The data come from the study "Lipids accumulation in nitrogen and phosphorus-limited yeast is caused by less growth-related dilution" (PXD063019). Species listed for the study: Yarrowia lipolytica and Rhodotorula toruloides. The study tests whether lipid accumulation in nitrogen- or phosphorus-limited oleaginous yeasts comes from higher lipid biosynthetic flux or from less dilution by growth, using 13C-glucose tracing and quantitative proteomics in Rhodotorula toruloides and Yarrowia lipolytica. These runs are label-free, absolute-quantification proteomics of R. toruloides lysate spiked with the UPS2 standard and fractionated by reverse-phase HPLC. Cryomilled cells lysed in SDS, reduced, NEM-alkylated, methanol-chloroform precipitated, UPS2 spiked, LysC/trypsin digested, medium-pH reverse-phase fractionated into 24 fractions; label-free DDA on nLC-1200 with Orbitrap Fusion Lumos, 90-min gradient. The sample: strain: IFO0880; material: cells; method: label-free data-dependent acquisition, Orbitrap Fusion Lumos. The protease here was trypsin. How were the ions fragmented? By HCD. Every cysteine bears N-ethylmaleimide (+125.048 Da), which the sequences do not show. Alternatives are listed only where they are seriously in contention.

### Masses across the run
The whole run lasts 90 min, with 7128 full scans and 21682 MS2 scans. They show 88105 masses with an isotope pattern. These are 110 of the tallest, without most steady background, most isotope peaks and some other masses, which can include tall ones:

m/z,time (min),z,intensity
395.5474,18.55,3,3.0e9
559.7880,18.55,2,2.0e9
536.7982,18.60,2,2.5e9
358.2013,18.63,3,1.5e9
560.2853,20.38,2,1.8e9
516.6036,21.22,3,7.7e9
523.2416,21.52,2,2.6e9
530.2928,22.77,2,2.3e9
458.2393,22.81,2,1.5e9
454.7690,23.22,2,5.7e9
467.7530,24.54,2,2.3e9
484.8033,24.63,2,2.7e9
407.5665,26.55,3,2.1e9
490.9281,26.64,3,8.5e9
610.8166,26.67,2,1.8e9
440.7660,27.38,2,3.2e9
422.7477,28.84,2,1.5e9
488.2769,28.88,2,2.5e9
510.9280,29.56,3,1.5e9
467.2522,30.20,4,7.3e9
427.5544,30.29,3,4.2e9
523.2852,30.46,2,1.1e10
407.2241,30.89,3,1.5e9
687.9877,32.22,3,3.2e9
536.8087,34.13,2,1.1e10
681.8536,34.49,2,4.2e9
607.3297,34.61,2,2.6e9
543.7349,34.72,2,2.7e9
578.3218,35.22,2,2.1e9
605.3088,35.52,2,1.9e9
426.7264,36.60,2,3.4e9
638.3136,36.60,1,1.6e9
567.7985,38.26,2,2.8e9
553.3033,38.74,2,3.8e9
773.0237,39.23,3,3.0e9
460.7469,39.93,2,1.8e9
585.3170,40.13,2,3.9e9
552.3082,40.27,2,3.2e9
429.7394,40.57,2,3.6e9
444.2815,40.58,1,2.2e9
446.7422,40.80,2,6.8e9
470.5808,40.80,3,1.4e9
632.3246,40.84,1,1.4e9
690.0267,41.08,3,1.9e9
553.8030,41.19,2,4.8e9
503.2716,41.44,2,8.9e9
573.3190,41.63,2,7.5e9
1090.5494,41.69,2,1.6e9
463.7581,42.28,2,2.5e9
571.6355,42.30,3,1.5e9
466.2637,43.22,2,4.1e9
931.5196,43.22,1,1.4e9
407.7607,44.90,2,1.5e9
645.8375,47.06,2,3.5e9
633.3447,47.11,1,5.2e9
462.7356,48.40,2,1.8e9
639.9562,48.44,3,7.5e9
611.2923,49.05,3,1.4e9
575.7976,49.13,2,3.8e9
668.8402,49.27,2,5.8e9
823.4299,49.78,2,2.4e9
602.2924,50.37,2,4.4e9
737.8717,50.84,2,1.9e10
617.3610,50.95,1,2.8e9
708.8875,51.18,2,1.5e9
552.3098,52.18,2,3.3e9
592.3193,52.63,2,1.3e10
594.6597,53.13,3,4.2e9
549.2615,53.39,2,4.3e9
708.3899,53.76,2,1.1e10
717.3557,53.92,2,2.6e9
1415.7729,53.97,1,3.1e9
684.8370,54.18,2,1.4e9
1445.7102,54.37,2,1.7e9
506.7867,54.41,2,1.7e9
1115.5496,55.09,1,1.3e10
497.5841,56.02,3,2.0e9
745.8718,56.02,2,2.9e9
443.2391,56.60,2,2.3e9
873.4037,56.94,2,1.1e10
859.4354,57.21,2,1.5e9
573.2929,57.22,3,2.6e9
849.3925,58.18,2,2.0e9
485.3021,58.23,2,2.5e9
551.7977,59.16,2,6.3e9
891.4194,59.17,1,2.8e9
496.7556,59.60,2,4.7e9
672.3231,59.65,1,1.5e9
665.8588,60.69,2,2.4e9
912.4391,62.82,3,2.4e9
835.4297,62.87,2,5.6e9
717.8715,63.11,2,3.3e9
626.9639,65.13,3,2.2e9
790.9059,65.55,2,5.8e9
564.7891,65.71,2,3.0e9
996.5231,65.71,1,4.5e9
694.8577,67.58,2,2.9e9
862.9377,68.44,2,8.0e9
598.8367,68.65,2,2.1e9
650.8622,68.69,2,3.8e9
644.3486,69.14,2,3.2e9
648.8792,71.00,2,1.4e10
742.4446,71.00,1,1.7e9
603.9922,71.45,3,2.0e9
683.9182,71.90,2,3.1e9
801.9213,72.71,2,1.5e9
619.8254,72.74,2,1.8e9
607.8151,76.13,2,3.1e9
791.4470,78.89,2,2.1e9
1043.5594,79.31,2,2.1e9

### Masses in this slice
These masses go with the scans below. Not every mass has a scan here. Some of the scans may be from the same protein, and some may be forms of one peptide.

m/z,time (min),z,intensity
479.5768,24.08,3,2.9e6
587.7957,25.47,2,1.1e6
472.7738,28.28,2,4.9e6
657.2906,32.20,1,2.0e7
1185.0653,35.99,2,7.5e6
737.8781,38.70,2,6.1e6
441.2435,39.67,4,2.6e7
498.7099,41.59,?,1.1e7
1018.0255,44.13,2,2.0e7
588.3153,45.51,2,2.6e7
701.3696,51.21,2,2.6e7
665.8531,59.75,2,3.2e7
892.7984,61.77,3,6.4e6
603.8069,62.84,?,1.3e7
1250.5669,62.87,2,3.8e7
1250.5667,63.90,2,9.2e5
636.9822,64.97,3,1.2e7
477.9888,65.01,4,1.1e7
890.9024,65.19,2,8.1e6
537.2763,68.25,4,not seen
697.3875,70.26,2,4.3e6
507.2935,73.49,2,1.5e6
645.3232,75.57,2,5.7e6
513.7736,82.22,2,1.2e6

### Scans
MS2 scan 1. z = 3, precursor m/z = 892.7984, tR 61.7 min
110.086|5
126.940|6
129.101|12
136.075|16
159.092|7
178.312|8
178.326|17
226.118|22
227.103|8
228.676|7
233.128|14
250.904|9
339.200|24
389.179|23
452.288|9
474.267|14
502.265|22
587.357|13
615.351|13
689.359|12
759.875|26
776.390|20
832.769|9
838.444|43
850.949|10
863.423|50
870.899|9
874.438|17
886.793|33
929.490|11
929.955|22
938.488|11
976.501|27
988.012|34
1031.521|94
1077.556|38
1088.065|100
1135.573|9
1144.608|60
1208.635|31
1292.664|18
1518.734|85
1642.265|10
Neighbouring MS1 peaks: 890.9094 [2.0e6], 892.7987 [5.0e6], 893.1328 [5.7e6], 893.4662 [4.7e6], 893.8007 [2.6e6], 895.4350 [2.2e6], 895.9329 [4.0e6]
Match: YPQLLSVQTKPESQTLSSINTGER
Confidence in the match: high
Source protein: Proteophosphoglycan ppg4 (AAT19DRAFT_9921, A0A2T0A1C1)
Assigned peaks:
136.075 → immonium Y
226.118 → internal-PQ
227.103 → internal-PE
233.128 → a_2
339.200 → internal-PQL
389.179 → b_3
452.288 → internal-PQLL
474.267 → a_4
502.265 → b_4
587.357 → a_5
615.351 → b_5
689.359 → y_6
759.875 → y_14²⁺
776.390 → y_7
838.444 → y_23³⁺
850.949 → b_15²⁺
863.423 → y_8
874.438 → y_16²⁺
886.793 → prec-H2O³⁺
929.955 → y_17-NH3²⁺
938.488 → y_17²⁺
976.501 → y_9
988.012 → y_18²⁺
1031.521 → y_19²⁺
1077.556 → y_10
1088.065 → y_20²⁺
1144.608 → y_21²⁺
1208.635 → y_22²⁺
1292.664 → y_12
1518.734 → y_14

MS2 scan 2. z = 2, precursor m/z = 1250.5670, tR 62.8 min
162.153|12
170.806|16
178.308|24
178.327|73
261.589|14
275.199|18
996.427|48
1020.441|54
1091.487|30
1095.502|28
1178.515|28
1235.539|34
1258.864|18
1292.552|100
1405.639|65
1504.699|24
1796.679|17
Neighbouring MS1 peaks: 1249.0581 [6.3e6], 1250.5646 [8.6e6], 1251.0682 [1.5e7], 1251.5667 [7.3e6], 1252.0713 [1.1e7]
Match: VAEFYEQEVLGGSAGGGGGGGMVDEK
Confidence in the match: fairly high
Source protein: BY PROTMAP: gi|342319659|gb|EGU11606.1| WD-repeat-containing protein [Rhodotorula glutinis ATCC 204091] (FGENESH: predicted gene_6.259, A0A0K3CJV1)
Assigned peaks:
996.427 → b_8
1020.441 → y_12
1091.487 → y_13
1095.502 → b_9
1178.515 → y_14
1235.539 → y_15
1292.552 → y_16
1405.639 → y_17
1504.699 → y_18

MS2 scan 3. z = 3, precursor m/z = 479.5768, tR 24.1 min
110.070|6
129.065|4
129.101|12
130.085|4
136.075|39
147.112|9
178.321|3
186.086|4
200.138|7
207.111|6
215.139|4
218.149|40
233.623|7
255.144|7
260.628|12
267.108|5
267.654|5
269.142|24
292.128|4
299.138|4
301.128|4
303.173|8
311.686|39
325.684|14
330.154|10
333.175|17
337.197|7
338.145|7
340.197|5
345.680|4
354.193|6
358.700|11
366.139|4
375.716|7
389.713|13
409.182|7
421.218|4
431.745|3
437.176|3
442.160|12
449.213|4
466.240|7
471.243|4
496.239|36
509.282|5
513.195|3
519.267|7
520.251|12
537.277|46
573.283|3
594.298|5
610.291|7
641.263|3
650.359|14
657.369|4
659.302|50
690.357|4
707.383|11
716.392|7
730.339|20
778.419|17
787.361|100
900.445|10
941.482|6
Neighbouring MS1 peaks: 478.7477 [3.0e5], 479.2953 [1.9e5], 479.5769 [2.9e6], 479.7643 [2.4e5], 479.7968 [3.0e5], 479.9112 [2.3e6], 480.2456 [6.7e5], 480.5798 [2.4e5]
Match: KAHEAIGAYYDAK
Confidence in the match: high
Source protein: BY PROTMAP: gi|472588149|gb|EMS25621.1| NAD dependent oxidoreductase [Rhodosporidium toruloides NP11] gi|647395935|emb|CDR37846.1| RHTO0S03e00276g1_1 [Rhodosporidium toruloides] (FGENESH: predicted gene_8.43, A0A0K3CI78)
Assigned peaks:
110.070 → immonium H
129.065 → internal-GA
129.101 → y_1-H2O
130.085 → y_1-NH3
136.075 → immonium Y
147.112 → y_1
200.138 → b_2
218.149 → y_2
233.623 → b_4²⁺
260.628 → b_5-NH3²⁺
267.108 → internal-HE
269.142 → b_5²⁺
292.128 → internal-GAY
325.684 → b_6²⁺
330.154 → y_5²⁺
333.175 → y_3
337.197 → b_3
338.145 → internal-AHE
345.680 → b_7-NH3²⁺
354.193 → b_7²⁺
389.713 → b_8²⁺
409.182 → internal-AHEA
442.160 → internal-YYD
449.213 → b_4-NH3
466.240 → b_4
471.243 → b_9²⁺
496.239 → y_4
509.282 → a_5
513.195 → internal-AYYD
519.267 → b_5-H2O
520.251 → b_5-NH3
537.277 → b_5
610.291 → b_11²⁺
650.359 → b_6
659.302 → y_5
690.357 → b_7-NH3
707.383 → b_7
730.339 → y_6
778.419 → b_8
787.361 → y_7
900.445 → y_8
941.482 → b_9

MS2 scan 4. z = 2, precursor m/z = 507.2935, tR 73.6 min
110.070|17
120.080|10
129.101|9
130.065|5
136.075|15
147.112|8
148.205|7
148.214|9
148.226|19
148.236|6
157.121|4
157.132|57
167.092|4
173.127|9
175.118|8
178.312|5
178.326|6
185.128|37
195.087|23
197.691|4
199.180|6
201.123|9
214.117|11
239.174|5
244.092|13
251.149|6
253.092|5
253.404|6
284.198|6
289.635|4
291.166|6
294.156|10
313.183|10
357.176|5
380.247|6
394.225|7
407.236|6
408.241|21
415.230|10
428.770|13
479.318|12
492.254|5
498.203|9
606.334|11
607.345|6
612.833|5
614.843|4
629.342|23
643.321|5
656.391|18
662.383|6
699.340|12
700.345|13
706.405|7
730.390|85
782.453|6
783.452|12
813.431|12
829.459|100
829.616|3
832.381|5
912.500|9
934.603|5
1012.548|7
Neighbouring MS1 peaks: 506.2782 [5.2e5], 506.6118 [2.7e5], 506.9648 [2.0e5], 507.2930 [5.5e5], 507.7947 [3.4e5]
Match: ALVTCLLR
Confidence in the match: low
Source protein: BY PROTMAP: gi|342319659|gb|EGU11606.1| WD-repeat-containing protein [Rhodotorula glutinis ATCC 204091] (FGENESH: predicted gene_6.259, A0A0K3CJV1), if the peptide is right
Assigned peaks:
157.132 → a_2
173.127 → internal-VT-CO
175.118 → y_1
185.128 → b_2
201.123 → internal-VT
284.198 → b_3
415.230 → y_6²⁺
629.342 → y_4
730.390 → y_5
829.459 → y_6
Another precursor seems to contribute: GHVNVVVIGHVDSGK, 3+, precursor 506.28. Ions: y_1 147.112, b_2 195.087, y_3 291.166, b_3 294.156, b_6 606.334, y_7 699.340

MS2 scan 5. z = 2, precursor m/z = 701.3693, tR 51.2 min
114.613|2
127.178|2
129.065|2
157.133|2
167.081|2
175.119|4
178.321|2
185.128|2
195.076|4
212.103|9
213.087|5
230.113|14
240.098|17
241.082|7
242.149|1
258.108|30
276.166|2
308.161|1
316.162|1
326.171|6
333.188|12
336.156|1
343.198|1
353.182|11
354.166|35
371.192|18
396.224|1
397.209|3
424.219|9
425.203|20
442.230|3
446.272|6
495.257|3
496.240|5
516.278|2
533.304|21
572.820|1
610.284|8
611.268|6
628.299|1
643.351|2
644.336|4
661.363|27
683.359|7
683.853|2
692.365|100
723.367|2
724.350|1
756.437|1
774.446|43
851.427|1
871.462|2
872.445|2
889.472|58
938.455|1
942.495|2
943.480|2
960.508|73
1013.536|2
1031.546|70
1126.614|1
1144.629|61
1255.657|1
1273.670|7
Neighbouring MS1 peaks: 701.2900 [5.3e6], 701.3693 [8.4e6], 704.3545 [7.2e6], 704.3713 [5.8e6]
Match: QELAADLQSLGTR
Confidence in the match: high
Source protein: BY PROTMAP: gi|472587347|gb|EMS24846.1| acyltransferase domain-containing protein [Rhodosporidium toruloides NP11] gi|647401276|emb|CDR47404.1| RHTO0S14e03202g1_1 [Rhodosporidium toruloides] (FGENESH: predicted gene_2.632, A0A0K3CAC5)
Assigned peaks:
157.133 → internal-LA-CO
175.119 → y_1
185.128 → internal-LA
230.113 → a_2
240.098 → b_2-H2O
241.082 → b_2-NH3
242.149 → internal-LQ
258.108 → b_2
276.166 → y_2
316.162 → y_3-NH3
333.188 → y_3
343.198 → a_3
353.182 → b_3-H2O
354.166 → b_3-NH3
371.192 → b_3
424.219 → b_4-H2O
425.203 → b_4-NH3
442.230 → b_4
446.272 → y_4
495.257 → b_5-H2O
496.240 → b_5-NH3
516.278 → y_10²⁺
533.304 → y_5
572.820 → y_11²⁺
610.284 → b_6-H2O
611.268 → b_6-NH3
628.299 → b_6
643.351 → y_6-H2O
644.336 → y_6-NH3
661.363 → y_6
692.365 → prec-H2O²⁺
723.367 → b_7-H2O
724.350 → b_7-NH3
756.437 → y_7-H2O
774.446 → y_7
851.427 → b_8-H2O
871.462 → y_8-H2O
872.445 → y_8-NH3
889.472 → y_8
938.455 → b_9-H2O
942.495 → y_9-H2O
943.480 → y_9-NH3
960.508 → y_9
1013.536 → y_10-H2O
1031.546 → y_10
1126.614 → y_11-H2O
1144.629 → y_11
1255.657 → y_12-H2O
1273.670 → y_12

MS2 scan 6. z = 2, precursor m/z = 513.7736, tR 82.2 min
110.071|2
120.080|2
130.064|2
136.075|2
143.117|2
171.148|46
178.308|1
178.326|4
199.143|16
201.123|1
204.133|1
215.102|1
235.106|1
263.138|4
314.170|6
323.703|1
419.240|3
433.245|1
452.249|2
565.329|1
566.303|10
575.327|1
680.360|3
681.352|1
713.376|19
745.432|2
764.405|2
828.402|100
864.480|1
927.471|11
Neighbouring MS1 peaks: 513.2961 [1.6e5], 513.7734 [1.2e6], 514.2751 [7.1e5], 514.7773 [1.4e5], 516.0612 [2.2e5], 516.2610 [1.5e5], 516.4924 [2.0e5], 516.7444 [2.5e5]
Match: VVDFFRPF
Confidence in the match: high
Source protein: Rapamycin-insensitive companion of mTOR, middle domain-domain containing protein (AAT19DRAFT_9893, A0A2T0A184)
Assigned peaks:
120.080 → immonium F
171.148 → a_2
199.143 → b_2
215.102 → internal-VD
263.138 → y_2
314.170 → b_3
419.240 → y_3
566.303 → y_4
713.376 → y_5
764.405 → b_6
828.402 → y_6
927.471 → y_7

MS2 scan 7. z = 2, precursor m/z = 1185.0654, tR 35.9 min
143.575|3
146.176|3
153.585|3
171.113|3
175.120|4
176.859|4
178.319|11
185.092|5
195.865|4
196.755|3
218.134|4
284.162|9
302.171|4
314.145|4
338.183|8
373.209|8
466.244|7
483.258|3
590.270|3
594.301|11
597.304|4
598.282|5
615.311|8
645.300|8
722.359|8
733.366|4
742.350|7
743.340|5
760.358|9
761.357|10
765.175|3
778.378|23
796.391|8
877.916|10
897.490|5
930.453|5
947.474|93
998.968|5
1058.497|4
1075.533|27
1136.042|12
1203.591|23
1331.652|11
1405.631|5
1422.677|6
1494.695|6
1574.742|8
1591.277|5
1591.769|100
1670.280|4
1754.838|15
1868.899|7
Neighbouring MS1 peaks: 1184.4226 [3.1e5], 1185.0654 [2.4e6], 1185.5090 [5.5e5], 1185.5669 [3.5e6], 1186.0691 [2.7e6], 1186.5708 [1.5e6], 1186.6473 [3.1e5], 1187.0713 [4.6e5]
Match: TTVAQNYPYQQQPQQQQYR
Confidence in the match: high
Source protein: Protein kinase-like domain-containing protein (FGENESH: predicted gene_8.143, A0A0K3CIG7)
Assigned peaks:
171.113 → internal-VA
175.120 → y_1
185.092 → b_2-H2O
284.162 → b_3-H2O
302.171 → b_3
314.145 → internal-AQN
338.183 → y_2
373.209 → b_4
466.244 → y_3
483.258 → b_5-H2O
594.301 → y_4
597.304 → b_6-H2O
598.282 → b_6-NH3
615.311 → b_6
645.300 → internal-PYQQQ
722.359 → y_5
760.358 → b_7-H2O
761.357 → b_7-NH3
778.378 → b_7
796.391 → y_12²⁺
877.916 → y_13²⁺
930.453 → y_7-NH3
947.474 → y_7
998.968 → y_15²⁺
1058.497 → y_8-NH3
1075.533 → y_8
1203.591 → y_9
1331.652 → y_10
1405.631 → b_12-NH3
1422.677 → b_12
1494.695 → y_11
1574.742 → y_12-NH3
1591.769 → y_12
1754.838 → y_13
1868.899 → y_14

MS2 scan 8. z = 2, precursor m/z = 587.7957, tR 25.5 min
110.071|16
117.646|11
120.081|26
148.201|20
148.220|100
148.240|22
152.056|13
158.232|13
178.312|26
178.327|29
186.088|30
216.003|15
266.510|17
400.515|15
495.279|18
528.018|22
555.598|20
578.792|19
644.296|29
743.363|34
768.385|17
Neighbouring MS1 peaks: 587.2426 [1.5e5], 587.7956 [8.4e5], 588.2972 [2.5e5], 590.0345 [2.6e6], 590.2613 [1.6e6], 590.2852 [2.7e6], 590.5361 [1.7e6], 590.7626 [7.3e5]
Match: ANFVVTGSHDK
Confidence in the match: fairly high
Source protein: BY PROTMAP: gi|342319659|gb|EGU11606.1| WD-repeat-containing protein [Rhodotorula glutinis ATCC 204091] (FGENESH: predicted gene_6.259, A0A0K3CJV1)
Assigned peaks:
110.071 → immonium H
120.081 → immonium F
186.088 → b_2
578.792 → prec-H2O²⁺
644.296 → y_6
743.363 → y_7

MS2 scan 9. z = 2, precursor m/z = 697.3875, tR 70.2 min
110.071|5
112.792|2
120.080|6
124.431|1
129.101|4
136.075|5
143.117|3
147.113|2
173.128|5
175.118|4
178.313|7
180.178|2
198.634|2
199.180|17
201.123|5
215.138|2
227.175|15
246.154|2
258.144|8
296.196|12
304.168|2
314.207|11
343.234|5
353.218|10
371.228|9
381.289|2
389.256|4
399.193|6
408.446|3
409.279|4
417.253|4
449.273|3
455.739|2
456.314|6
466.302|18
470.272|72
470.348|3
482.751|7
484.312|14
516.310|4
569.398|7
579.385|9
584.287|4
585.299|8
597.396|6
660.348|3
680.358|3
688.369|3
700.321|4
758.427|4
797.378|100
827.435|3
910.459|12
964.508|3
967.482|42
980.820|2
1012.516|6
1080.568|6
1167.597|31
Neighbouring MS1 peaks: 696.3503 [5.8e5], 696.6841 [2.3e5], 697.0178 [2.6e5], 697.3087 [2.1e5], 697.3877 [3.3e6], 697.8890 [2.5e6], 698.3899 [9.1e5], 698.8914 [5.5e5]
Match: LLSLGLPDDPPTR
Confidence in the match: high
Source protein: AN1-type domain-containing protein (FGENESH: predicted gene_1.544, A0A0K3C776)
Assigned peaks:
173.128 → internal-LS-CO
175.118 → y_1
199.180 → a_2
201.123 → internal-LS
227.175 → b_2
258.144 → internal-SLG
296.196 → b_3-H2O
314.207 → b_3
371.228 → internal-LSLG
399.193 → y_7²⁺
409.279 → b_4-H2O
455.739 → y_8²⁺
456.314 → a_5
466.302 → b_5-H2O
470.272 → y_4
484.312 → b_5
569.398 → a_6
579.385 → b_6-H2O
585.299 → y_5
597.396 → b_6
700.321 → y_6
797.378 → y_7
910.459 → y_8
967.482 → y_9
1080.568 → y_10
1167.597 → y_11

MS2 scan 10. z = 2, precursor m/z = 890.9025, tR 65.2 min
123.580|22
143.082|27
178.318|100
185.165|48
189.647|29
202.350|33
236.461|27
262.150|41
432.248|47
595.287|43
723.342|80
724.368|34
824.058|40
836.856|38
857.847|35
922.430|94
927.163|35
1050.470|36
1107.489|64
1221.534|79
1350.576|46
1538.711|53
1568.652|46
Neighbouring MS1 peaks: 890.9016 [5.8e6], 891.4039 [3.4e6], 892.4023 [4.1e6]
Match: LVSMENGCVQAFDSR
Confidence in the match: high
Source protein: BY PROTMAP: gi|342320437|gb|EGU12377.1| Transducin family protein/WD-40 repeat family protein [Rhodotorula glutinis ATCC 204091] (FGENESH: predicted gene_7.357, A0A0K3CLM5)
Assigned peaks:
185.165 → a_2
262.150 → y_2
595.287 → y_5
723.342 → y_6
1050.470 → y_8
1107.489 → y_9
1221.534 → y_10
1350.576 → y_11
1568.652 → y_13

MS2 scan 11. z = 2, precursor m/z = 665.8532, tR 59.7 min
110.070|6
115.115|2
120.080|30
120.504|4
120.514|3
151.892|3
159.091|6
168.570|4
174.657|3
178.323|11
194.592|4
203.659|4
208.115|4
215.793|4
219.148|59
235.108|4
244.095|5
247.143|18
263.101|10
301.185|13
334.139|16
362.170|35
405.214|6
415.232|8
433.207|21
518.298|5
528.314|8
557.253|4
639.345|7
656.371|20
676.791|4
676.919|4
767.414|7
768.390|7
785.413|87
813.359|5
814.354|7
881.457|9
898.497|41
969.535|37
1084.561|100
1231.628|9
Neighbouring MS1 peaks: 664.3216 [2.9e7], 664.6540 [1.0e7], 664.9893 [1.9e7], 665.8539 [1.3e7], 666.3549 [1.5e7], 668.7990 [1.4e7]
Match: VFDAIEQLNGPK
Confidence in the match: high
Source protein: BY PROTMAP: gi|472588149|gb|EMS25621.1| NAD dependent oxidoreductase [Rhodosporidium toruloides NP11] gi|647395935|emb|CDR37846.1| RHTO0S03e00276g1_1 [Rhodosporidium toruloides] (FGENESH: predicted gene_8.43, A0A0K3CI78)
Assigned peaks:
120.080 → immonium F
219.148 → a_2
235.108 → internal-FD-CO
247.143 → b_2
263.101 → internal-FD
301.185 → y_3
334.139 → internal-FDA
362.170 → b_3
405.214 → a_4
415.232 → y_4
433.207 → b_4
528.314 → y_5
639.345 → y_6-NH3
656.371 → y_6
768.390 → y_7-NH3
785.413 → y_7
898.497 → y_8
969.535 → y_9
1084.561 → y_10
1231.628 → y_11

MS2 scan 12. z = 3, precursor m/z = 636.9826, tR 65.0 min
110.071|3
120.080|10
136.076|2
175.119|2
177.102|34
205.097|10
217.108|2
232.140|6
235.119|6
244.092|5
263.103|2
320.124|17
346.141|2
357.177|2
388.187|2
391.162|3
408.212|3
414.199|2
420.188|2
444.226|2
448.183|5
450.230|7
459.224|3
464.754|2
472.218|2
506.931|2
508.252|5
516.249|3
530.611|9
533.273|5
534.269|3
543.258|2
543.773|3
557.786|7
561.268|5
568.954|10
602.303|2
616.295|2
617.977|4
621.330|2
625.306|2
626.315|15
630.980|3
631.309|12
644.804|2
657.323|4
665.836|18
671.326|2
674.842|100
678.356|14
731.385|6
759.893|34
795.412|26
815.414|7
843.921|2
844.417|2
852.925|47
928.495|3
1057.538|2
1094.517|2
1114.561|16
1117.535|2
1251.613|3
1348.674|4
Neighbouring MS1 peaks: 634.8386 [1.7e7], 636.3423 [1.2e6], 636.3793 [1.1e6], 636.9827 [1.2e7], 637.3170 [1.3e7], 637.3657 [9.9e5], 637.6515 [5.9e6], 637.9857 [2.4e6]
Match: GFDAGLPHGELHGLFEGR
Confidence in the match: high
Source protein: Essential protein Yae1 N-terminal domain-containing protein (FGENESH: predicted gene_5.602, A0A0K3CJ27)
Assigned peaks:
110.071 → immonium H
120.080 → immonium F
175.119 → y_1
177.102 → a_2
205.097 → b_2
232.140 → y_2
235.119 → internal-PH
244.092 → internal-DAG
263.103 → internal-FD
320.124 → b_3
357.177 → internal-DAGL
391.162 → b_4
408.212 → y_7²⁺
420.188 → a_5
448.183 → b_5
464.754 → y_8²⁺
508.252 → y_4
530.611 → y_15³⁺
533.273 → a_6
534.269 → internal-PHGEL
543.258 → b_6-H2O
557.786 → y_10²⁺
561.268 → b_6
568.954 → y_16³⁺
616.295 → b_12²⁺
617.977 → y_17³⁺
621.330 → y_5
626.315 → y_11²⁺
630.980 → prec-H2O³⁺
631.309 → prec-NH3³⁺
644.804 → b_13²⁺
665.836 → y_12-H2O²⁺
671.326 → internal-PHGELH
674.842 → y_12²⁺
678.356 → y_6
731.385 → y_13²⁺
759.893 → y_14²⁺
795.412 → y_15²⁺
815.414 → y_7
843.921 → y_16-H2O²⁺
844.417 → y_16-NH3²⁺
852.925 → y_16²⁺
928.495 → y_8
1057.538 → y_9
1094.517 → b_11
1114.561 → y_10
1251.613 → y_11
1348.674 → y_12

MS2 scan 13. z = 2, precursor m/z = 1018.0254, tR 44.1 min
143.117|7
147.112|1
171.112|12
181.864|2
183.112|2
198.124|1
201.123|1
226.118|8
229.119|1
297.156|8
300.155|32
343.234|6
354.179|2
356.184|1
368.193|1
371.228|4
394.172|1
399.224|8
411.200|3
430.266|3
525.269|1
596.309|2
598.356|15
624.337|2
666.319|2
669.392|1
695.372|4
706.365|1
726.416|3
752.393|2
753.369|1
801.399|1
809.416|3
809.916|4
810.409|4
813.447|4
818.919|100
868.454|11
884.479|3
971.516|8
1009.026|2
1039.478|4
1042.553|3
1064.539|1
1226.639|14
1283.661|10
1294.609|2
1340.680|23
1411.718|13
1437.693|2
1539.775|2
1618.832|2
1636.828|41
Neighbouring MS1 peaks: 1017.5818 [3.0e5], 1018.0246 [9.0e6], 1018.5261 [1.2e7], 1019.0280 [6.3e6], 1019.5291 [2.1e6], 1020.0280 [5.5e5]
Match: AVEVPQAGGPSASASGAPASPVK
Confidence in the match: high
Source protein: BY PROTMAP: gi|342320437|gb|EGU12377.1| Transducin family protein/WD-40 repeat family protein [Rhodotorula glutinis ATCC 204091] (FGENESH: predicted gene_7.357, A0A0K3CLM5)
Assigned peaks:
143.117 → a_2
147.112 → y_1
171.112 → b_2
198.124 → internal-PQ-CO
201.123 → internal-VE-CO
226.118 → internal-PQ
229.119 → internal-VE
297.156 → internal-PQA
300.155 → b_3
343.234 → y_3
354.179 → internal-PQAG
371.228 → a_4
399.224 → b_4
411.200 → internal-PQAGG
430.266 → y_4
598.356 → y_6
624.337 → b_6
669.392 → y_7
695.372 → b_7
706.365 → y_17²⁺
726.416 → y_8
752.393 → b_8
809.416 → b_9
809.916 → y_19-H2O²⁺
810.409 → y_19-NH3²⁺
813.447 → y_9
818.919 → y_19²⁺
868.454 → y_20²⁺
884.479 → y_10
971.516 → y_11
1009.026 → prec-H2O²⁺
1042.553 → y_12
1064.539 → b_12
1226.639 → y_14
1283.661 → y_15
1340.680 → y_16
1411.718 → y_17
1437.693 → b_17
1539.775 → y_18
1618.832 → y_19-H2O
1636.828 → y_19

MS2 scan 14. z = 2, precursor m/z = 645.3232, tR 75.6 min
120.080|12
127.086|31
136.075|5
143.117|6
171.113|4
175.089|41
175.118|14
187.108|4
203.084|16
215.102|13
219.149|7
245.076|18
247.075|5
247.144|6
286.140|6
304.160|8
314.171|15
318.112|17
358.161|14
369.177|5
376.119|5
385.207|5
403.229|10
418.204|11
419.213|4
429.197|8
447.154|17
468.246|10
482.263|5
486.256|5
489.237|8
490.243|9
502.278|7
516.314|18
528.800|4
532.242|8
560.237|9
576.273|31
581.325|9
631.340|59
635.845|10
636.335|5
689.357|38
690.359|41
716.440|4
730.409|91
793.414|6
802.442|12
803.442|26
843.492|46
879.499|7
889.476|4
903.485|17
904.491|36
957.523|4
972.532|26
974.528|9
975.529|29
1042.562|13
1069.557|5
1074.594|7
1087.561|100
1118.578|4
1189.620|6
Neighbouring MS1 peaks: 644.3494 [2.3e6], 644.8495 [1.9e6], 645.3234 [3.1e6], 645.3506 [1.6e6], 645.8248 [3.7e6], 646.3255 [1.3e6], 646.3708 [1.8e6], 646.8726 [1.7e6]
Match: AMDELVDLVER
Confidence in the match: high
Source protein: Rapamycin-insensitive companion of mTOR, middle domain-domain containing protein (AAT19DRAFT_9893, A0A2T0A184)
Assigned peaks:
175.089 → a_2
175.118 → y_1
203.084 → b_2
245.076 → internal-DE
247.075 → internal-MD
304.160 → y_2
318.112 → b_3
358.161 → internal-DEL
376.119 → internal-MDE
403.229 → y_3
447.154 → b_4
516.314 → y_4
532.242 → a_5
560.237 → b_5
631.340 → y_5
730.409 → y_6
843.492 → y_7
972.532 → y_8
1069.557 → y_9-H2O
1087.561 → y_9
Another precursor seems to contribute: VDVATILSAGADR, 2+, precursor 644.35. Ions: b_2 215.102, b_3 314.171, b_4 385.207, y_4 418.204, b_5 486.256, y_6 576.273, y_7 689.357, y_8 802.442, y_9 903.485, y_10 974.528

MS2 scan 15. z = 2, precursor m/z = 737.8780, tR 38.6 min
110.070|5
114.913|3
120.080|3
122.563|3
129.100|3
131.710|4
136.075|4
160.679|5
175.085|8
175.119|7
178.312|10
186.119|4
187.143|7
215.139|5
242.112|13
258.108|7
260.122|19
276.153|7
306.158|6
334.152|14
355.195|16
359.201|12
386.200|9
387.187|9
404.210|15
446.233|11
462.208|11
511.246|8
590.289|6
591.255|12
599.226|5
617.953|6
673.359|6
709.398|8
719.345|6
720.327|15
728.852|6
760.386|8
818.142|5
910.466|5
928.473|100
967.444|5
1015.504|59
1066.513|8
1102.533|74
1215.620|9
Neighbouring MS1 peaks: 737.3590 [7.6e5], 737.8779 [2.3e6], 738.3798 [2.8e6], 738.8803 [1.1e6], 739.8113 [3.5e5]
Match: SATLSSPASNISPSR
Confidence in the match: high
Source protein: BY PROTMAP: gi|342320437|gb|EGU12377.1| Transducin family protein/WD-40 repeat family protein [Rhodotorula glutinis ATCC 204091] (FGENESH: predicted gene_7.357, A0A0K3CLM5)
Assigned peaks:
175.119 → y_1
187.143 → internal-TL-CO
215.139 → internal-TL
242.112 → b_3-H2O
260.122 → b_3
355.195 → b_4-H2O
359.201 → y_3
386.200 → internal-ASNI
446.233 → y_4
673.359 → y_6
760.386 → y_7
910.466 → y_9-H2O
928.473 → y_9
1015.504 → y_10
1102.533 → y_11
1215.620 → y_12

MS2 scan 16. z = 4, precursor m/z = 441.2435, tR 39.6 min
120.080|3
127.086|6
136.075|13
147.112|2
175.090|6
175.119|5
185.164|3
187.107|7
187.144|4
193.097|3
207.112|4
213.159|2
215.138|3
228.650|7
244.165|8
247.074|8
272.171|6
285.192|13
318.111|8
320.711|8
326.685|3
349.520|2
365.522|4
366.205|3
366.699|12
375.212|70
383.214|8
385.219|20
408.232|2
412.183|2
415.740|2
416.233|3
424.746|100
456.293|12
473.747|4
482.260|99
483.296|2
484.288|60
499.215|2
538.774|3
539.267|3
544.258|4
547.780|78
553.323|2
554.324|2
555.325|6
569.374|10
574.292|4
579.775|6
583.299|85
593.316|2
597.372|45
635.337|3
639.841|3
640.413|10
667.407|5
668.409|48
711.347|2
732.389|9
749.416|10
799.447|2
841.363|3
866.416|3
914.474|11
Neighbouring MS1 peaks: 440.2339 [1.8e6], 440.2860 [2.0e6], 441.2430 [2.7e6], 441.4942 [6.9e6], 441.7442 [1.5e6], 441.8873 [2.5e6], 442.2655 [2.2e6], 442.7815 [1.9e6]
Match: IRDVLAMDVPSHRPR
Confidence in the match: high
Source protein: a variant or close relative of Proteophosphoglycan ppg4 (AAT19DRAFT_9921, A0A2T0A1C1)
Assigned peaks:
127.086 → b_2-NH3²⁺
175.119 → y_1
185.164 → internal-VL-CO
213.159 → internal-VL
247.074 → internal-MD
272.171 → y_2
318.111 → internal-AMD
326.685 → y_5²⁺
365.522 → y_9³⁺
366.205 → y_6-H2O²⁺
366.699 → y_6-NH3²⁺
375.212 → y_6²⁺
385.219 → b_3
415.740 → y_7-H2O²⁺
416.233 → y_7-NH3²⁺
424.746 → y_7²⁺
456.293 → a_4
473.747 → y_8-NH3²⁺
482.260 → y_8²⁺
484.288 → b_4
538.774 → y_9-H2O²⁺
539.267 → y_9-NH3²⁺
547.780 → y_9²⁺
569.374 → a_5
574.292 → y_10-H2O²⁺
583.299 → y_10²⁺
597.372 → b_5
635.337 → y_5-NH3
639.841 → y_11²⁺
640.413 → a_6
668.409 → b_6
732.389 → y_6-NH3
749.416 → y_6
799.447 → b_7
914.474 → b_8

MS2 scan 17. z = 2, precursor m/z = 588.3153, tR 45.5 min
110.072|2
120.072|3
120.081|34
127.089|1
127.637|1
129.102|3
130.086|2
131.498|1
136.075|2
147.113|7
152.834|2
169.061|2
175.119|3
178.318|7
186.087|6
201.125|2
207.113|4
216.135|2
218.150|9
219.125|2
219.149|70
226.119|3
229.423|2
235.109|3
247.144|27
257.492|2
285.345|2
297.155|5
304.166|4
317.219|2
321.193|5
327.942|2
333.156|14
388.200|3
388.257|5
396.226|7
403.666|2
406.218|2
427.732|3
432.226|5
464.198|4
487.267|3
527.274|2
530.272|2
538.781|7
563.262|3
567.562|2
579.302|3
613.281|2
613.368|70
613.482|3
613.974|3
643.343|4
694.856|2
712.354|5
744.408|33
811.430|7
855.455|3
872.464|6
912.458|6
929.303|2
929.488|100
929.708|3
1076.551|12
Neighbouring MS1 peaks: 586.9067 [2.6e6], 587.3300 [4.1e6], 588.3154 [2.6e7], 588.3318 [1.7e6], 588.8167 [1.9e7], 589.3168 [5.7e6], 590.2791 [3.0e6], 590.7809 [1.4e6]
Match: VFGQMPQAVAK
Confidence in the match: high
Source protein: Protein kinase-like domain-containing protein (FGENESH: predicted gene_8.143, A0A0K3CIG7)
Assigned peaks:
120.081 → immonium F
129.102 → y_1-H2O
130.086 → y_1-NH3
147.113 → y_1
186.087 → internal-GQ
201.125 → y_2-NH3
218.150 → y_2
219.149 → a_2
226.119 → internal-PQ
247.144 → b_2
297.155 → internal-PQA
304.166 → b_3
317.219 → y_3
333.156 → internal-FGQ
388.257 → y_4
396.226 → internal-PQAV
432.226 → b_4
464.198 → internal-FGQM
530.272 → y_10-NH3²⁺
538.781 → y_10²⁺
563.262 → b_5
613.368 → y_6
744.408 → y_7
872.464 → y_8
912.458 → y_9-NH3
929.488 → y_9
1076.551 → y_10

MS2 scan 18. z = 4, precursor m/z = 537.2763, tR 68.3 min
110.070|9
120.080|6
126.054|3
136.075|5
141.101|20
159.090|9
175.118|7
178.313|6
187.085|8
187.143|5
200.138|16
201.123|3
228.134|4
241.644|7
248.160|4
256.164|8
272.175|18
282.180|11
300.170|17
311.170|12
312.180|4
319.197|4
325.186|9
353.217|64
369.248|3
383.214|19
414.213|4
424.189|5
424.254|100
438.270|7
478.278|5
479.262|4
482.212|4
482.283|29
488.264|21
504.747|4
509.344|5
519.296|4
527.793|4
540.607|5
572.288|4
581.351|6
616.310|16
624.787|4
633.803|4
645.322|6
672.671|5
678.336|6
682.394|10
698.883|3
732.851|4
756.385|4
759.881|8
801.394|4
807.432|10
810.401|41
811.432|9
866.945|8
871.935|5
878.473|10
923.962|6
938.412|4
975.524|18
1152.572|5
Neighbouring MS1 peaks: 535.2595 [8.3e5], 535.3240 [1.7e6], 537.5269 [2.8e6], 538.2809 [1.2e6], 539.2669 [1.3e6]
Match: LWNLTTQHCIETVVAHR
Confidence in the match: high
Source protein: BY PROTMAP: gi|342319659|gb|EGU11606.1| WD-repeat-containing protein [Rhodotorula glutinis ATCC 204091] (FGENESH: predicted gene_6.259, A0A0K3CJV1)
Assigned peaks:
110.070 → immonium H
159.090 → immonium W
175.118 → y_1
228.134 → y_6³⁺
241.644 → y_4²⁺
272.175 → a_2
300.170 → b_2
312.180 → y_2
383.214 → y_3
414.213 → b_3
482.283 → y_4
540.607 → y_13³⁺
581.351 → y_5
616.310 → y_15³⁺
645.322 → y_10²⁺
678.336 → y_16³⁺
682.394 → y_6
732.851 → b_11²⁺
759.881 → y_12²⁺
801.394 → y_13-H2O²⁺
810.401 → y_13²⁺
811.432 → y_7
866.945 → y_14²⁺
923.962 → y_15²⁺
1152.572 → y_9

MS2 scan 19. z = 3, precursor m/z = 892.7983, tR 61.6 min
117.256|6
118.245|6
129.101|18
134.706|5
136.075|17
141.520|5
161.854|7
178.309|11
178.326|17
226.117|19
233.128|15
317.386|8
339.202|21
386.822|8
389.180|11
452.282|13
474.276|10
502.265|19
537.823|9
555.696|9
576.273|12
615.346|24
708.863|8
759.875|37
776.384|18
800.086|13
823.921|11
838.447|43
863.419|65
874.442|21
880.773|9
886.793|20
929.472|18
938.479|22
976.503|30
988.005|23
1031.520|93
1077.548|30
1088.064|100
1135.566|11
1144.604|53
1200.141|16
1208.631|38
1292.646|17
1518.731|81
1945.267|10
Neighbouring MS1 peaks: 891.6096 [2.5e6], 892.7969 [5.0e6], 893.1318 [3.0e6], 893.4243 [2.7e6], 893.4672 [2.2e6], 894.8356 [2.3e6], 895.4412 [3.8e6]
The same precursor as scan 1 and at about the same time. Shared peaks include scan 1's y_16²⁺, y_17²⁺, y_18²⁺, y_19²⁺, y_20²⁺, y_21²⁺, y_22²⁺ and y_23³⁺.
Match: YPQLLSVQTKPESQTLSSINTGER
Confidence in the match: high
Source protein: Proteophosphoglycan ppg4 (AAT19DRAFT_9921, A0A2T0A1C1)
Assigned peaks:
136.075 → immonium Y
226.117 → internal-PQ
233.128 → a_2
339.202 → internal-PQL
389.180 → b_3
502.265 → b_4
576.273 → y_5
615.346 → b_5
759.875 → y_14²⁺
776.384 → y_7
823.921 → y_15²⁺
838.447 → y_23³⁺
863.419 → y_8
874.442 → y_16²⁺
886.793 → prec-H2O³⁺
929.472 → y_17-H2O²⁺
938.479 → y_17²⁺
976.503 → y_9
988.005 → y_18²⁺
1031.520 → y_19²⁺
1077.548 → y_10
1088.064 → y_20²⁺
1144.604 → y_21²⁺
1208.631 → y_22²⁺
1292.646 → y_12
1518.731 → y_14

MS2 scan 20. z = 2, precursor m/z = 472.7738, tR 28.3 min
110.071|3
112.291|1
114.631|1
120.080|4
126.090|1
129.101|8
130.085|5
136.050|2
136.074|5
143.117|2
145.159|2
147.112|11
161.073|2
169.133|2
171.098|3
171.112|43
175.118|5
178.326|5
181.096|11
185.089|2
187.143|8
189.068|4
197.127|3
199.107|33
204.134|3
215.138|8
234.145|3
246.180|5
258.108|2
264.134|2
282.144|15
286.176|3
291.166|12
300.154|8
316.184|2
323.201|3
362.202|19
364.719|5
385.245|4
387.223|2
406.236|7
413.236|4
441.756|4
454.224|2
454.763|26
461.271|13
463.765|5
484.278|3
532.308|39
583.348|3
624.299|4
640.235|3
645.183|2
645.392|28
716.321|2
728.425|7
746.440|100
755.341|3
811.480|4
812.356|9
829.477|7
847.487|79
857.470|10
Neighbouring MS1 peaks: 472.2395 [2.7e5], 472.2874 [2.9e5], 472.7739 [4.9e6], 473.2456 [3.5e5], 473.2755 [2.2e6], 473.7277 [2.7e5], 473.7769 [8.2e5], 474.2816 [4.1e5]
Match: PTTLAVAGSK
Confidence in the match: high
Source protein: BY PROTMAP: gi|342320437|gb|EGU12377.1| Transducin family protein/WD-40 repeat family protein [Rhodotorula glutinis ATCC 204091] (FGENESH: predicted gene_7.357, A0A0K3CLM5)
Assigned peaks:
129.101 → y_1-H2O
130.085 → y_1-NH3
147.112 → y_1
171.112 → a_2
181.096 → b_2-H2O
187.143 → internal-TL-CO
197.127 → internal-TL-H2O
199.107 → b_2
215.138 → internal-TL
234.145 → y_2
282.144 → b_3-H2O
286.176 → internal-TLA
291.166 → y_3
300.154 → b_3
316.184 → internal-TTL
323.201 → y_7²⁺
362.202 → y_4
364.719 → y_8-H2O²⁺
385.245 → a_4
387.223 → internal-TTLA
413.236 → b_4
461.271 → y_5
463.765 → prec-H2O²⁺
484.278 → b_5
532.308 → y_6
583.348 → b_6
645.392 → y_7
728.425 → y_8-H2O
746.440 → y_8
829.477 → y_9-H2O
847.487 → y_9

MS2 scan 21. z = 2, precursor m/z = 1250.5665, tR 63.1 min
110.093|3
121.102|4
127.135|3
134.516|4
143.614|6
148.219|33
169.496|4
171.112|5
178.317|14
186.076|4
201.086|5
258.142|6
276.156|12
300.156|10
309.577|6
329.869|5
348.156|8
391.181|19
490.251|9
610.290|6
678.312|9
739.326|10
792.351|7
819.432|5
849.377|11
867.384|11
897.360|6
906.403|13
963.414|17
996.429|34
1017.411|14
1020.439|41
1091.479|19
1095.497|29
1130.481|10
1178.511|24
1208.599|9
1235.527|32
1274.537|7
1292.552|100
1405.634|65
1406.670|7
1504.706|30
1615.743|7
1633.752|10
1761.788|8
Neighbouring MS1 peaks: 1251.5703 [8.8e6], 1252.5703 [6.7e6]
Same precursor as scan 2 and at about the same time. Recurring here: scan 2's b_9, y_12, y_13, y_14, y_15, y_16, y_17 and y_18.
Match: VAEFYEQEVLGGSAGGGGGGGMVDEK
Confidence in the match: high
Source protein: BY PROTMAP: gi|342319659|gb|EGU11606.1| WD-repeat-containing protein [Rhodotorula glutinis ATCC 204091] (FGENESH: predicted gene_6.259, A0A0K3CJV1)
Assigned peaks:
171.112 → b_2
201.086 → internal-AE
258.142 → y_2-H2O
276.156 → y_2
300.156 → b_3
348.156 → internal-AEF
391.181 → y_3
490.251 → y_4
610.290 → b_5
678.312 → y_6
739.326 → b_6
792.351 → y_8
849.377 → y_9
867.384 → b_7
906.403 → y_10
963.414 → y_11
996.429 → b_8
1020.439 → y_12
1091.479 → y_13
1095.497 → b_9
1178.511 → y_14
1235.527 → y_15
1274.537 → y_16-H2O
1292.552 → y_16
1405.634 → y_17
1504.706 → y_18
1615.743 → y_19-H2O
1633.752 → y_19
1761.788 → y_20

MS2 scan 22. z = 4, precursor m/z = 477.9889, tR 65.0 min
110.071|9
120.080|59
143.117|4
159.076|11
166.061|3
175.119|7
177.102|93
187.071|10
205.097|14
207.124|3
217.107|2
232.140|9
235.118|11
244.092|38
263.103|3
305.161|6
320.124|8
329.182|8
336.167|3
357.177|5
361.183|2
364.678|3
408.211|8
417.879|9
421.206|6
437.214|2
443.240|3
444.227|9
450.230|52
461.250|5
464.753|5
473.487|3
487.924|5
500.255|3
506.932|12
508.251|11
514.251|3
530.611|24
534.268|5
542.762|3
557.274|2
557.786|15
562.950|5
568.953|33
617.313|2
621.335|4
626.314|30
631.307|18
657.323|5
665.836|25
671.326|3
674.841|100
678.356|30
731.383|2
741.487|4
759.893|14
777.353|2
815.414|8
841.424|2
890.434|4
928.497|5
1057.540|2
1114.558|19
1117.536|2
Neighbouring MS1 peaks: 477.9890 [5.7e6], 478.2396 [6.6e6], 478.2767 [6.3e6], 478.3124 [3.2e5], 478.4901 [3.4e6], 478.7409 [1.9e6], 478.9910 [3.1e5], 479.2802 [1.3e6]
Same neutral mass as scan 12, in a different charge state and at about the same time. Recurring here: scan 12's y_10, y_10²⁺, y_11²⁺, y_12²⁺, y_13²⁺, y_14²⁺, y_15³⁺ and y_16³⁺.
Match: GFDAGLPHGELHGLFEGR
Confidence in the match: high
Source protein: Essential protein Yae1 N-terminal domain-containing protein (FGENESH: predicted gene_5.602, A0A0K3CJ27)
Assigned peaks:
110.071 → immonium H
120.080 → immonium F
159.076 → internal-DA-CO
175.119 → y_1
177.102 → a_2
187.071 → internal-DA
205.097 → b_2
207.124 → internal-PH-CO
232.140 → y_2
235.118 → internal-PH
244.092 → internal-DAG
263.103 → internal-FD
320.124 → b_3
357.177 → internal-DAGL
361.183 → y_3
408.211 → y_7²⁺
417.879 → y_11³⁺
437.214 → internal-HGEL
450.230 → y_12³⁺
464.753 → y_8²⁺
473.487 → prec-H2O⁴⁺
487.924 → y_13³⁺
506.932 → y_14³⁺
508.251 → y_4
530.611 → y_15³⁺
534.268 → internal-PHGEL
557.786 → y_10²⁺
568.953 → y_16³⁺
617.313 → y_11-H2O²⁺
621.335 → y_5
626.314 → y_11²⁺
665.836 → y_12-H2O²⁺
671.326 → internal-PHGELH
674.841 → y_12²⁺
678.356 → y_6
731.383 → y_13²⁺
759.893 → y_14²⁺
815.414 → y_7
928.497 → y_8
1057.540 → y_9
1114.558 → y_10

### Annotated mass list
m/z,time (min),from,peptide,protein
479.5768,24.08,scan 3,KAHEAIGAYYDAK,BY PROTMAP: gi|472588149|gb|EMS25621.1| NAD dependent oxidoreductase [Rhodosporidium toruloides NP11] gi|647395935|emb|CDR37846.1| RHTO0S03e00276g1_1 [Rhodosporidium toruloides] (A0A0K3CI78)
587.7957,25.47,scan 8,ANFVVTGSHDK,BY PROTMAP: gi|342319659|gb|EGU11606.1| WD-repeat-containing protein [Rhodotorula glutinis ATCC 204091] (A0A0K3CJV1)
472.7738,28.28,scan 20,PTTLAVAGSK,BY PROTMAP: gi|342320437|gb|EGU12377.1| Transducin family protein/WD-40 repeat family protein [Rhodotorula glutinis ATCC 204091] (A0A0K3CLM5)
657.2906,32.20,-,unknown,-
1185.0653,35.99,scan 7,TTVAQNYPYQQQPQQQQYR,Protein kinase-like domain-containing protein (A0A0K3CIG7)
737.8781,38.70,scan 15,SATLSSPASNISPSR,BY PROTMAP: gi|342320437|gb|EGU12377.1| Transducin family protein/WD-40 repeat family protein [Rhodotorula glutinis ATCC 204091] (A0A0K3CLM5)
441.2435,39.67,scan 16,IRDVLAMDVPSHRPR,a variant or close relative of Proteophosphoglycan ppg4 (A0A2T0A1C1)
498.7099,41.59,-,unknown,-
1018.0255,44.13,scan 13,AVEVPQAGGPSASASGAPASPVK,BY PROTMAP: gi|342320437|gb|EGU12377.1| Transducin family protein/WD-40 repeat family protein [Rhodotorula glutinis ATCC 204091] (A0A0K3CLM5)
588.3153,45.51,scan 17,VFGQMPQAVAK,Protein kinase-like domain-containing protein (A0A0K3CIG7)
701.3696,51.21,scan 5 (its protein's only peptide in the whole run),QELAADLQSLGTR,BY PROTMAP: gi|472587347|gb|EMS24846.1| acyltransferase domain-containing protein [Rhodosporidium toruloides NP11] gi|647401276|emb|CDR47404.1| RHTO0S14e03202g1_1 [Rhodosporidium toruloides] (A0A0K3CAC5) (rests on one peptide)
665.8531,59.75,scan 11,VFDAIEQLNGPK,BY PROTMAP: gi|472588149|gb|EMS25621.1| NAD dependent oxidoreductase [Rhodosporidium toruloides NP11] gi|647395935|emb|CDR37846.1| RHTO0S03e00276g1_1 [Rhodosporidium toruloides] (A0A0K3CI78)
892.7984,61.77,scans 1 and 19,YPQLLSVQTKPESQTLSSINTGER,Proteophosphoglycan ppg4 (A0A2T0A1C1)
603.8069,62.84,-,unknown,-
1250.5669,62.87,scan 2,VAEFYEQEVLGGSAGGGGGGGMVDEK,BY PROTMAP: gi|342319659|gb|EGU11606.1| WD-repeat-containing protein [Rhodotorula glutinis ATCC 204091] (A0A0K3CJV1)
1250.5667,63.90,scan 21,VAEFYEQEVLGGSAGGGGGGGMVDEK,BY PROTMAP: gi|342319659|gb|EGU11606.1| WD-repeat-containing protein [Rhodotorula glutinis ATCC 204091] (A0A0K3CJV1)
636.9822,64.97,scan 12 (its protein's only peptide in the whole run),GFDAGLPHGELHGLFEGR,Essential protein Yae1 N-terminal domain-containing protein (A0A0K3CJ27) (rests on one peptide)
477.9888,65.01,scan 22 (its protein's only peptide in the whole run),GFDAGLPHGELHGLFEGR,Essential protein Yae1 N-terminal domain-containing protein (A0A0K3CJ27) (rests on one peptide)
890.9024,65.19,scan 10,LVSMENGCVQAFDSR,BY PROTMAP: gi|342320437|gb|EGU12377.1| Transducin family protein/WD-40 repeat family protein [Rhodotorula glutinis ATCC 204091] (A0A0K3CLM5)
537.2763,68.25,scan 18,LWNLTTQHCIETVVAHR,BY PROTMAP: gi|342319659|gb|EGU11606.1| WD-repeat-containing protein [Rhodotorula glutinis ATCC 204091] (A0A0K3CJV1)
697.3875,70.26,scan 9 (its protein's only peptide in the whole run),LLSLGLPDDPPTR,AN1-type domain-containing protein (A0A0K3C776) (rests on one peptide)
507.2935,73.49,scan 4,ALVTCLLR (only a guess),"BY PROTMAP: gi|342319659|gb|EGU11606.1| WD-repeat-containing protein [Rhodotorula glutinis ATCC 204091] (A0A0K3CJV1), if the peptide is right"
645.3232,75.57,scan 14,AMDELVDLVER,"Rapamycin-insensitive companion of mTOR, middle domain-domain containing protein (A0A2T0A184)"
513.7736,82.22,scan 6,VVDFFRPF,"Rapamycin-insensitive companion of mTOR, middle domain-domain containing protein (A0A2T0A184)"

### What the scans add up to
- Scans 1, 16 and 19: 2 peptides of Proteophosphoglycan ppg4 (AAT19DRAFT_9921, A0A2T0A1C1) or of its close relatives.
- Scans 2, 8, 18 and 21: 3 peptides of BY PROTMAP: gi|342319659|gb|EGU11606.1| WD-repeat-containing protein [Rhodotorula glutinis ATCC 204091] (FGENESH: predicted gene_6.259, A0A0K3CJV1). These scans cover residues 202-218, 734-744 and 974-999 of its 2125 residues. Scan 4 may belong here too.
- Scans 3 and 11: 2 peptides of BY PROTMAP: gi|472588149|gb|EMS25621.1| NAD dependent oxidoreductase [Rhodosporidium toruloides NP11] gi|647395935|emb|CDR37846.1| RHTO0S03e00276g1_1 [Rhodosporidium toruloides] (FGENESH: predicted gene_8.43, A0A0K3CI78). These scans cover residues 90-101 and 133-145 of its 251 residues.
- Scans 6 and 14: 2 peptides of Rapamycin-insensitive companion of mTOR, middle domain-domain containing protein (AAT19DRAFT_9893, A0A2T0A184). These scans cover residues 172-182 and 710-717 of its 1360 residues.
- Scans 7 and 17: 2 peptides of Protein kinase-like domain-containing protein (FGENESH: predicted gene_8.143, A0A0K3CIG7). These scans cover residues 114-132 and 421-431 of its 554 residues.
- Scans 10, 13, 15 and 20: 4 peptides of BY PROTMAP: gi|342320437|gb|EGU12377.1| Transducin family protein/WD-40 repeat family protein [Rhodotorula glutinis ATCC 204091] (FGENESH: predicted gene_7.357, A0A0K3CLM5). These scans cover residues 130-152, 221-235, 802-816 and 903-912 of its 964 residues.